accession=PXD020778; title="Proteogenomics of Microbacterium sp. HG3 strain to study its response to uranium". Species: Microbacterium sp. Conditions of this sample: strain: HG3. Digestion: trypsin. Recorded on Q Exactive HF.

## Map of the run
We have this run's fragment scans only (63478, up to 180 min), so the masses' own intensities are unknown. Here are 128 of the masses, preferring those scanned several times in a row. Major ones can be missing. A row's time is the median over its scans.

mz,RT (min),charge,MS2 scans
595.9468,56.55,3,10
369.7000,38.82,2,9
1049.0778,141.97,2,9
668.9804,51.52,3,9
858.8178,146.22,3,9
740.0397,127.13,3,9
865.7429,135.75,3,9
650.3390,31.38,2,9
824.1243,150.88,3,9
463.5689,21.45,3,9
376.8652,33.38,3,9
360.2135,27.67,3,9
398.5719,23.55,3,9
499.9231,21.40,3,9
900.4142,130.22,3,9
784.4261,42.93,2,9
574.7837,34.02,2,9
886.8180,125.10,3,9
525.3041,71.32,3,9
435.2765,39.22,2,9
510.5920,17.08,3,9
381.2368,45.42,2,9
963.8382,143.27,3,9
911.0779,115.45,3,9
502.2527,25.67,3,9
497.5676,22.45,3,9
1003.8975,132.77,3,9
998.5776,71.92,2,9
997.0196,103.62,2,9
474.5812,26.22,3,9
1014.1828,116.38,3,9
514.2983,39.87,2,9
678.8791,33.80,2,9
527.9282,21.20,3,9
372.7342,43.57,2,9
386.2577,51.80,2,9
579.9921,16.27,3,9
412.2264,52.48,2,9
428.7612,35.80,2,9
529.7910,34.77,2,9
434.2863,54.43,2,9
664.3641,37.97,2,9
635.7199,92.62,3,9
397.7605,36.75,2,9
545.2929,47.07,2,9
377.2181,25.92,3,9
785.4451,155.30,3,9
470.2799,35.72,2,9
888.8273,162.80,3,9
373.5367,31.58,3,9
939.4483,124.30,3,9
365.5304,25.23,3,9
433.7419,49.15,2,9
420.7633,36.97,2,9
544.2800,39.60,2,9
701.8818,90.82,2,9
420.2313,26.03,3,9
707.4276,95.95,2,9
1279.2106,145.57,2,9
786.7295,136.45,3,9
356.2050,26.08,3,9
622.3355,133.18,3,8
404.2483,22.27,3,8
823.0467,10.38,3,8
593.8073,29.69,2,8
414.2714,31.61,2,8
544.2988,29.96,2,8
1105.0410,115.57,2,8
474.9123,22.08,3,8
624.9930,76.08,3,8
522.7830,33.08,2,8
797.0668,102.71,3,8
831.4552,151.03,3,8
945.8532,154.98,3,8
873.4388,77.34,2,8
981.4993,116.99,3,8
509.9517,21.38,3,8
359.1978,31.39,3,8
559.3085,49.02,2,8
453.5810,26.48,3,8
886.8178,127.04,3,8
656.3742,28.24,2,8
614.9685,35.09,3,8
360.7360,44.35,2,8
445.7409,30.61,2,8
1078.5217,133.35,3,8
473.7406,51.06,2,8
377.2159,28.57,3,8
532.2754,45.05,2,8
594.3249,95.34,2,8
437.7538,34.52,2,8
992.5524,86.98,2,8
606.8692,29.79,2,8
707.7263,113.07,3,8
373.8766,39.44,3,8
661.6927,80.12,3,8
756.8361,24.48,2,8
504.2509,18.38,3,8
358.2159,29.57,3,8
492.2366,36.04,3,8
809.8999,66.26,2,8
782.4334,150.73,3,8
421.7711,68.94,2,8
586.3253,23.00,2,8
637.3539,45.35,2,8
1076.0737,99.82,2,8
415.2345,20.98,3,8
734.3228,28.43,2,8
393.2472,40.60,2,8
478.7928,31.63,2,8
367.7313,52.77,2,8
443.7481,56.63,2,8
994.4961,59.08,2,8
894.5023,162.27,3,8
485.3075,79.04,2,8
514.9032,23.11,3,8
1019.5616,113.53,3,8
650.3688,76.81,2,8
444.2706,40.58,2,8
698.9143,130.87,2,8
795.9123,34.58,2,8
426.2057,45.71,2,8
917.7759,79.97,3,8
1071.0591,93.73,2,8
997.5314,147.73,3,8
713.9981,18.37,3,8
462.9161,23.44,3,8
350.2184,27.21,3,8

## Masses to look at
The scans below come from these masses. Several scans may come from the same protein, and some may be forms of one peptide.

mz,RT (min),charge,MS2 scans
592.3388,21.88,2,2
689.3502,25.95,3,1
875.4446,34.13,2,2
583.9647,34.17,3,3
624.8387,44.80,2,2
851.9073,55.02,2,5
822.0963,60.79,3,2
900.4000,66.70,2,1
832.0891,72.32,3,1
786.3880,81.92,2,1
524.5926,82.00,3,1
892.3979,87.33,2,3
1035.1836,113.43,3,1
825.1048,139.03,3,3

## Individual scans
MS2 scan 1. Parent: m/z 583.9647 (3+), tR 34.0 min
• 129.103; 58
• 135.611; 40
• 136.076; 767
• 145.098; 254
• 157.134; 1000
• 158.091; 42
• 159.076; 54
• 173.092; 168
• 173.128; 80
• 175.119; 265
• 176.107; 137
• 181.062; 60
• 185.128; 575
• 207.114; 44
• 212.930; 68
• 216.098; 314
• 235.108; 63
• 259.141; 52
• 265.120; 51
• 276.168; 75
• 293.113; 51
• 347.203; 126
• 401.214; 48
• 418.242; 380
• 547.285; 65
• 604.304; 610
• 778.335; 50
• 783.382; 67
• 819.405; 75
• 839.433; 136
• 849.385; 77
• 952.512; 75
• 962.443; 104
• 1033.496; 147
Fragment assignments: 136.076 (imm(Y)), 145.098 (int. AT-CO), 157.134 (a_2), 158.091 (y_1-NH3), 173.092 (int. AT), 175.119 (y_1), 185.128 (b_2), 207.114 (int. AY-CO), 235.108 (int. AY), 259.141 (y_2-NH3), 265.120 (int. YE-CO), 276.168 (y_2), 293.113 (int. YE), 347.203 (y_3), 401.214 (y_4-NH3), 418.242 (y_4), 547.285 (y_5), 604.304 (y_6), 783.382 (y_14(2+)), 1033.496 (b_9)
Likeliest peptide: IAYEAREEALGEAATR [very high]

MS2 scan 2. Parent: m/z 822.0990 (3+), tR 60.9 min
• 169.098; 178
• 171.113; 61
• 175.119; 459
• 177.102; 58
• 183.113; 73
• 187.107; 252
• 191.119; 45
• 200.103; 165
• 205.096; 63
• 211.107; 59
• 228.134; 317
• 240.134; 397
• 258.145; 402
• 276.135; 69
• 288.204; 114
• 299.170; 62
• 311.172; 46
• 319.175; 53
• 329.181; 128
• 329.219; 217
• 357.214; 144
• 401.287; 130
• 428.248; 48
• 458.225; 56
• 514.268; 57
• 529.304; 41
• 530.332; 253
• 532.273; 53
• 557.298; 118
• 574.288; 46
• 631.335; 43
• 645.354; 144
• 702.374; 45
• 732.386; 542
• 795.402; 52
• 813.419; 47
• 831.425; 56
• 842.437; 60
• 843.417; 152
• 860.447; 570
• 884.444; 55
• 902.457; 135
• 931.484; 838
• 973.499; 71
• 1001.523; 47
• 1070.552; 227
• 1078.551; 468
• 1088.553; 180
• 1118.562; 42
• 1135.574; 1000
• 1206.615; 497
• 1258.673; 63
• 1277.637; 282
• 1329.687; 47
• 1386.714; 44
Fragment assignments: 169.098 (b_2-H2O), 171.113 (int. AV), 175.119 (y_1), 177.102 (int. GF-CO), 187.107 (b_2), 200.103 (int. AQ), 205.096 (int. GF), 240.134 (b_3-H2O), 258.145 (b_3), 276.135 (int. AGF), 288.204 (y_2), 299.170 (int. VAAG), 311.172 (int. AEK-H2O), 329.181 (int. AEK), 329.219 (a_4), 357.214 (b_4), 401.287 (y_3), 428.248 (b_5), 530.332 (y_4), 557.298 (b_6), 645.354 (y_5), 732.386 (y_6), 842.437 (y_7-H2O), 843.417 (y_7-NH3), 860.447 (y_7), 931.484 (y_8), 1001.523 (b_11), 1070.552 (b_12-H2O), 1078.551 (y_9), 1088.553 (b_12), 1118.562 (y_10-NH3), 1135.574 (y_10), 1206.615 (y_11), 1258.673 (b_14), 1277.637 (y_12), 1329.687 (b_15), 1386.714 (b_16)
Likeliest peptide: VSAVAEKAGSTSVAAGFAQSDELIR [high]

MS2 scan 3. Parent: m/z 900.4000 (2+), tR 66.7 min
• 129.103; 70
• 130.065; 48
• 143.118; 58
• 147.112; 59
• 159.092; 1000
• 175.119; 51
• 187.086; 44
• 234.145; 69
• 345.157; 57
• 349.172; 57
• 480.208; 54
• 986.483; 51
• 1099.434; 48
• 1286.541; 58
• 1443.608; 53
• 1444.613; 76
Fragment assignments: 129.103 (y_1-H2O), 143.118 (a_2), 147.112 (y_1), 159.092 (imm(W)), 234.145 (y_2), 345.157 (int. WGT), 349.172 (y_3), 480.208 (y_4), 1099.434 (y_9), 1443.608 (y_13), 1444.613 (y_13 13C)
Likeliest peptide: VAWGTSVDDM[Oxidation]IEMDSK [moderate]; VAWGTSVDDMIEM[Oxidation]DSK [very low]
Localization is not certain.

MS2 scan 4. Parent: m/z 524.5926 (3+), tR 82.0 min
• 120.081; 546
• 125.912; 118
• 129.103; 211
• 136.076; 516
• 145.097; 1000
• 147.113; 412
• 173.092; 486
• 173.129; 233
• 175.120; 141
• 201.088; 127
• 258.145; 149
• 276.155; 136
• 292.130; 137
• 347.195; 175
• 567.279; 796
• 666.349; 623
Fragment assignments: 129.103 (y_1-H2O), 136.076 (imm(Y)), 145.097 (a_2), 147.113 (y_1), 173.092 (b_2), 201.088 (int. AE), 258.145 (y_2-H2O), 276.155 (y_2), 292.130 (int. GYA), 347.195 (y_3), 567.279 (y_5), 666.349 (y_6)
Likeliest peptide: TASSMIDTVVGYAEK [moderate]; TAASM[Oxidation]IDTVVGYAEK [very low]
Another sequence also explains some of the peaks.
Protein: MotA/TolQ/ExbB proton channel family protein (NMQ05_04955, A0ACD4B979, Microbacterium maritypicum), if the peptide is right

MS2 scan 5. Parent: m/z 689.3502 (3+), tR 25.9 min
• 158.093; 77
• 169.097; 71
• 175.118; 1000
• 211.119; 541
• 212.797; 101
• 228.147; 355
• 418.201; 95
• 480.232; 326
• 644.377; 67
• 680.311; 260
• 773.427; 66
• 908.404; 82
Fragment assignments: 158.093 (y_1-NH3), 175.118 (y_1), 211.119 (b_2-NH3), 228.147 (b_2), 418.201 (y_3), 480.232 (b_4), 644.377 (y_5), 680.311 (b_6), 773.427 (y_6), 908.404 (b_8)
Likeliest peptide: ARHDAEVEQTRELLNER [very high]

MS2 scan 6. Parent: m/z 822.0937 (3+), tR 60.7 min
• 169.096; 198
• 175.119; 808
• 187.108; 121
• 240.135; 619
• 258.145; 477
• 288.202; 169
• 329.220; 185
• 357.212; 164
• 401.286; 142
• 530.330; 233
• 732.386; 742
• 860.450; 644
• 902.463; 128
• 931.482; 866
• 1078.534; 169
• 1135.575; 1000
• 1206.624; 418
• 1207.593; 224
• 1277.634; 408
The same precursor as scan 2 and at about the same time. Shared peaks include that scan's y_3, y_4, y_6, y_7, y_8, y_10, y_11 and y_12.
Fragment assignments: 169.096 (b_2-H2O), 175.119 (y_1), 187.108 (b_2), 240.135 (b_3-H2O), 258.145 (b_3), 288.202 (y_2), 329.220 (a_4), 357.212 (b_4), 401.286 (y_3), 530.330 (y_4), 732.386 (y_6), 860.450 (y_7), 931.482 (y_8), 1135.575 (y_10), 1206.624 (y_11), 1277.634 (y_12)
Likeliest peptide: VSAVAEKAGSTSVAAGFAQSDELIR [very high]

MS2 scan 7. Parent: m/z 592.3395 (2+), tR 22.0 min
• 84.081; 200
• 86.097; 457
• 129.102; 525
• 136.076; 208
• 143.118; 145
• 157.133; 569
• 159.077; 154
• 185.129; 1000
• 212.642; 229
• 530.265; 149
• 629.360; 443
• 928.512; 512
Fragment assignments: 84.081 (imm(K-NH3)), 86.097 (imm(L/I)), 129.102 (y_1-H2O), 157.133 (a_2), 185.129 (b_2), 629.360 (y_7), 928.512 (y_10)
Likeliest peptide: ALAPTTPATAAAK [high]

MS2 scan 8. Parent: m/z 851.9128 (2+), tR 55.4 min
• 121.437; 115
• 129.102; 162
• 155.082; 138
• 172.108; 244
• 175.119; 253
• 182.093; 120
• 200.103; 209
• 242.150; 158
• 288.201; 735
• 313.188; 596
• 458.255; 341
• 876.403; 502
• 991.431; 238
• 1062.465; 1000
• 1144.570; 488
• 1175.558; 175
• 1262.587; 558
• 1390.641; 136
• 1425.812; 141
Fragment assignments: 172.108 (a_2), 175.119 (y_1), 182.093 (b_2-H2O), 200.103 (b_2), 242.150 (int. LQ), 288.201 (y_2), 313.188 (b_3), 876.403 (y_8), 991.431 (y_9), 1062.465 (y_10), 1175.558 (y_11), 1262.587 (y_12), 1390.641 (y_13)
Likeliest peptide: QALQSIADGTDAEDLR [very high]
Protein: MotA/TolQ/ExbB proton channel family protein (NMQ05_04955, A0ACD4B979, Microbacterium maritypicum)

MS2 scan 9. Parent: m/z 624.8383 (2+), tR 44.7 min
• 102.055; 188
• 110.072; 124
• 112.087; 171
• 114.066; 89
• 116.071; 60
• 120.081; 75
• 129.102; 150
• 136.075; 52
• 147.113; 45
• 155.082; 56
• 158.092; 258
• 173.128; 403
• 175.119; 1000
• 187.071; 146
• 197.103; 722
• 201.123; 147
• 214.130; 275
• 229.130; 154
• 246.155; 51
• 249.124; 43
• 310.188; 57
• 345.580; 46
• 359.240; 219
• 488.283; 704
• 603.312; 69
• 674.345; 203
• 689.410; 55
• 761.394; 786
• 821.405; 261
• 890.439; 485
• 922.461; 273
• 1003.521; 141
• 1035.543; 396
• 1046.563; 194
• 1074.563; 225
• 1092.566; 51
Fragment assignments: 102.055 (imm(E)), 112.087 (imm(R-NH3)), 120.081 (imm(F)), 158.092 (y_1-NH3), 175.119 (y_1), 187.071 (int. AD), 197.103 (b_2-NH3), 214.130 (b_2), 229.130 (y_2-NH3), 246.155 (y_2), 249.124 (int. TF), 310.188 (b_3-NH3), 359.240 (y_3), 488.283 (y_4), 603.312 (y_5), 674.345 (y_6), 761.394 (b_7), 821.405 (y_7), 890.439 (b_8), 922.461 (y_8), 1003.521 (b_9), 1035.543 (y_9), 1046.563 (a_10), 1074.563 (b_10)
Likeliest peptide: GRLTFADELAR [very high]

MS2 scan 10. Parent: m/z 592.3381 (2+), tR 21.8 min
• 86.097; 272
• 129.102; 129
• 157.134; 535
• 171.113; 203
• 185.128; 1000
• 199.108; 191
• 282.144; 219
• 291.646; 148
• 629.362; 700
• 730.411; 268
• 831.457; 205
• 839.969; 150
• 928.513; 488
Same precursor as scan 7 and at about the same time. Recurring here: that scan's b_2, y_7 and y_10.
Fragment assignments: 86.097 (imm(L/I)), 129.102 (y_1-H2O), 157.134 (a_2), 171.113 (int. PT-CO), 185.128 (b_2), 199.108 (int. PT), 629.362 (y_7), 730.411 (y_8), 831.457 (y_9), 928.513 (y_10)
Likeliest peptide: ALAPTTPATAAAK [high]

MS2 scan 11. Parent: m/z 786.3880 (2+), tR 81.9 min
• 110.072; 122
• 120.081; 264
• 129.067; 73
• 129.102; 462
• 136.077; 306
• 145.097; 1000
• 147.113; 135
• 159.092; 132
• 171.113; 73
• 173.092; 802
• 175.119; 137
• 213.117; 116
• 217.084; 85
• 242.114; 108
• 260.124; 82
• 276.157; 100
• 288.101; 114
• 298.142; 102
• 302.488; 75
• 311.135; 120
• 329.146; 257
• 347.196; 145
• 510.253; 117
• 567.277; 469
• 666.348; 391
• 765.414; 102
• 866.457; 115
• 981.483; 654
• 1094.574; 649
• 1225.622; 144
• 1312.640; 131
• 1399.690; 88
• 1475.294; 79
Fragment assignments: 129.102 (y_1-H2O), 136.077 (imm(Y)), 145.097 (a_2), 147.113 (y_1), 173.092 (b_2), 217.084 (int. DT), 242.114 (b_3-H2O), 260.124 (b_3), 276.157 (y_2), 329.146 (b_4-H2O), 347.196 (y_3), 510.253 (y_4), 567.277 (y_5), 666.348 (y_6), 765.414 (y_7), 866.457 (y_8), 981.483 (y_9), 1094.574 (y_10), 1225.622 (y_11), 1312.640 (y_12), 1399.690 (y_13)
Likeliest peptide: TASSMIDTVVGYAEK [very high]
Protein: MotA/TolQ/ExbB proton channel family protein (NMQ05_04955, A0ACD4B979, Microbacterium maritypicum)

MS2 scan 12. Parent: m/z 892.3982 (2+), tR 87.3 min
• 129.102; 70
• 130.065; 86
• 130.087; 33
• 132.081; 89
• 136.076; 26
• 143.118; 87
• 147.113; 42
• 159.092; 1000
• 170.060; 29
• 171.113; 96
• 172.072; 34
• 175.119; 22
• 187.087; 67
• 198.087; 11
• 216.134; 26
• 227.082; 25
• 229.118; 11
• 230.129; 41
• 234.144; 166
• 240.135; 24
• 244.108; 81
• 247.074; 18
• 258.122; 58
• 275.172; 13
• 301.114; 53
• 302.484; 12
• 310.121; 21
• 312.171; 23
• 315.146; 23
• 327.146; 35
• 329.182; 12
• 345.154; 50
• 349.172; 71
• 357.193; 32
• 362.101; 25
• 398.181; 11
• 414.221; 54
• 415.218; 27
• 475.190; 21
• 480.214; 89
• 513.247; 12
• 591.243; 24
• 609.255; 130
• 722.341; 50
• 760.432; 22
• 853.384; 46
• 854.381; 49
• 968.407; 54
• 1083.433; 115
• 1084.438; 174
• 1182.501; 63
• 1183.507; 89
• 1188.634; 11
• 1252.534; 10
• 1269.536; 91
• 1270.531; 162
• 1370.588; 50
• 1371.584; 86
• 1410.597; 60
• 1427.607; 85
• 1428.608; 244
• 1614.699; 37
Fragment assignments: 129.102 (y_1-H2O), 130.087 (y_1-NH3), 143.118 (a_2), 147.113 (y_1), 159.092 (imm(W)), 171.113 (b_2), 216.134 (y_2-H2O), 230.129 (int. AW-CO), 234.144 (y_2), 244.108 (int. WG), 247.074 (int. DM), 258.122 (int. AW), 315.146 (int. AWG), 327.146 (int. WGT-H2O), 345.154 (int. WGT), 349.172 (y_3), 357.193 (b_3), 362.101 (int. DDM), 475.190 (int. DDMI), 480.214 (y_4), 591.243 (y_5-H2O), 609.255 (y_5), 722.341 (y_6), 853.384 (y_7), 854.381 (y_7 13C), 968.407 (y_8), 1083.433 (y_9), 1182.501 (y_10), 1183.507 (y_10 13C), 1269.536 (y_11), 1370.588 (y_12), 1427.607 (y_13)
Likeliest peptide: VAWGTSVDDMIEMDSK [very high]

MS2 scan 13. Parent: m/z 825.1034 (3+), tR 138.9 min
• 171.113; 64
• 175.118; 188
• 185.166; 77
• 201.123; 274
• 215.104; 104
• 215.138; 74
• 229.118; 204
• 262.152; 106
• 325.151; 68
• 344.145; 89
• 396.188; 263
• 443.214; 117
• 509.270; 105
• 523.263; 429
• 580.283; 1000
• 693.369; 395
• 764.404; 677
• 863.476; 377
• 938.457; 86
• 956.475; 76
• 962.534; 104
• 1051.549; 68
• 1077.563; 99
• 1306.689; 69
Fragment assignments: 171.113 (int. VA), 175.118 (y_1), 201.123 (a_2), 215.104 (int. VD), 215.138 (int. TL), 229.118 (b_2), 262.152 (y_2), 325.151 (b_4-H2O), 344.145 (int. DLD), 396.188 (b_5-H2O), 443.214 (int. VDLD), 509.270 (b_6-H2O), 523.263 (y_5), 580.283 (y_6), 693.369 (y_7), 764.404 (y_8), 863.476 (y_9), 938.457 (b_11-H2O), 956.475 (b_11), 962.534 (y_10), 1051.549 (b_12-H2O), 1077.563 (y_11)
Likeliest peptide: EVGGALADAATLVDLDVVAIGGGFSR [high]

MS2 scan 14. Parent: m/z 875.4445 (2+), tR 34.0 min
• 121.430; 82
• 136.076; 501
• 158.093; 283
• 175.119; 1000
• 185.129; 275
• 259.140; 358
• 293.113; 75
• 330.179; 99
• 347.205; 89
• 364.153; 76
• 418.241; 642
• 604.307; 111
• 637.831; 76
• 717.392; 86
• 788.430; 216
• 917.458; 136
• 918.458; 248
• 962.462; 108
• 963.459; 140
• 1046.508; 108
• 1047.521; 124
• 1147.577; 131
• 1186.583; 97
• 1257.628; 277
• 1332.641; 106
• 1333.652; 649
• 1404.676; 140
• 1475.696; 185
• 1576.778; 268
The same neutral mass as scan 1, at another charge and at about the same time. Recurring here: that scan's b_2, y_1, y_3, y_4 and y_6.
Fragment assignments: 136.076 (imm(Y)), 158.093 (y_1-NH3), 175.119 (y_1), 185.129 (b_2), 259.140 (y_2-NH3), 293.113 (int. YE), 330.179 (b_3-H2O), 347.205 (y_3), 364.153 (int. AYE), 418.241 (y_4), 604.307 (y_6), 717.392 (y_7), 788.430 (y_8), 917.458 (y_9), 962.462 (b_8), 1046.508 (y_10), 1047.521 (y_10 13C), 1186.583 (b_11-NH3), 1332.641 (b_12)
Likeliest peptide: IAYEAREEALGEAATR [very high]

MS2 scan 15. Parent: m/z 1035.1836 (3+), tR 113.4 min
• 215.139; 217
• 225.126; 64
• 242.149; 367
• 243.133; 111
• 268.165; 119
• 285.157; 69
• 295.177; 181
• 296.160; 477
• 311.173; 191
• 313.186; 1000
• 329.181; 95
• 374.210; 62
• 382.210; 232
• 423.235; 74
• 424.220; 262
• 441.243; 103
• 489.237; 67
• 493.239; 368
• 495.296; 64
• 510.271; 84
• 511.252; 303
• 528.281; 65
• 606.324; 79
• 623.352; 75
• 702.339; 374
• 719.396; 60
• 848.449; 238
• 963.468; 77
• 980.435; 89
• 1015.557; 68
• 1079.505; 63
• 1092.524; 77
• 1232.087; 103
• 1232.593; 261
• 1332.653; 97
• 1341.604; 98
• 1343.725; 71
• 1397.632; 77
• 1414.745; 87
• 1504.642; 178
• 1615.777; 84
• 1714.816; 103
Fragment assignments: 215.139 (int. TL), 242.149 (int. LQ), 243.133 (int. LE), 295.177 (b_3-H2O), 296.160 (b_3-NH3), 311.173 (int. LQS-H2O), 313.186 (b_3), 329.181 (int. LQS), 423.235 (b_4-H2O), 424.220 (b_4-NH3), 441.243 (b_4), 510.271 (b_5-H2O), 511.252 (b_5-NH3), 528.281 (b_5), 606.324 (y_6), 623.352 (b_6-H2O), 719.396 (y_7), 848.449 (y_8), 963.468 (y_9), 1092.524 (y_10), 1232.087 (y_23(2+)), 1232.593 (y_23(2+) 13C), 1397.632 (b_14-H2O)
Likeliest peptide: QALQSIADGTDAEDLRTLLEDELTSTAAR [high]
Protein: MotA/TolQ/ExbB proton channel family protein (NMQ05_04955, A0ACD4B979, Microbacterium maritypicum)

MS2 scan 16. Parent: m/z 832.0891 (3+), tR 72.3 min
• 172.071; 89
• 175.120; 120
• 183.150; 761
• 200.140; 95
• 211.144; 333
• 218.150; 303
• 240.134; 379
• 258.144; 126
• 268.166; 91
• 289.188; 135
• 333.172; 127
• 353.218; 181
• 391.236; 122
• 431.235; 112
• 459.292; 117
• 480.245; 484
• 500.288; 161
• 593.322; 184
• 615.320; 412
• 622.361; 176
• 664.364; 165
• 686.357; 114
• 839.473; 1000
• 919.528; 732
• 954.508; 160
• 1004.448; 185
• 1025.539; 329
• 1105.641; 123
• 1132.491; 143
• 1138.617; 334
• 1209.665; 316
Fragment assignments: 200.140 (y_2-H2O), 218.150 (y_2), 240.134 (b_3-H2O), 258.144 (b_3), 268.166 (int. GIP), 289.188 (y_3), 459.292 (y_5), 480.245 (int. PLGPD), 622.361 (b_7), 919.528 (y_9), 1105.641 (y_11)
Likeliest peptide: SGIPLGPDHEEEQSVSPIYGLAKA [high]
Protein: Putative proline/betaine transporter (PWF71_04965, A0AAJ5VD08, Microbacterium maritypicum)

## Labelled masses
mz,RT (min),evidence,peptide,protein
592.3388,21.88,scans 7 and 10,ALAPTTPATAAAK,-
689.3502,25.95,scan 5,ARHDAEVEQTRELLNER,-
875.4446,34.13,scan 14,IAYEAREEALGEAATR,-
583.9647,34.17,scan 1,IAYEAREEALGEAATR,-
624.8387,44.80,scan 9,GRLTFADELAR,-
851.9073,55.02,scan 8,QALQSIADGTDAEDLR,MotA/TolQ/ExbB proton channel family protein (A0ACD4B979)
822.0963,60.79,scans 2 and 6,VSAVAEKAGSTSVAAGFAQSDELIR,-
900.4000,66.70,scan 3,VAWGTSVDDM[Oxidation]IEMDSK (site uncertain),-
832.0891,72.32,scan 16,SGIPLGPDHEEEQSVSPIYGLAKA,Putative proline/betaine transporter (A0AAJ5VD08)
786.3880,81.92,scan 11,TASSMIDTVVGYAEK,MotA/TolQ/ExbB proton channel family protein (A0ACD4B979)
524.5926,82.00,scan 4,TASSMIDTVVGYAEK (uncertain),"MotA/TolQ/ExbB proton channel family protein (A0ACD4B979), if the peptide is right"
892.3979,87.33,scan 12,VAWGTSVDDMIEMDSK,-
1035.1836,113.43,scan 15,QALQSIADGTDAEDLRTLLEDELTSTAAR,MotA/TolQ/ExbB proton channel family protein (A0ACD4B979)
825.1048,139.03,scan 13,EVGGALADAATLVDLDVVAIGGGFSR,-

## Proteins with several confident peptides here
- Scans 8, 11 and 15: 3 peptides of MotA/TolQ/ExbB proton channel family protein (NMQ05_04955, A0ACD4B979, Microbacterium maritypicum). These scans cover residues 73-87 and 110-138 of its 269 residues. Scan 4 may belong here too.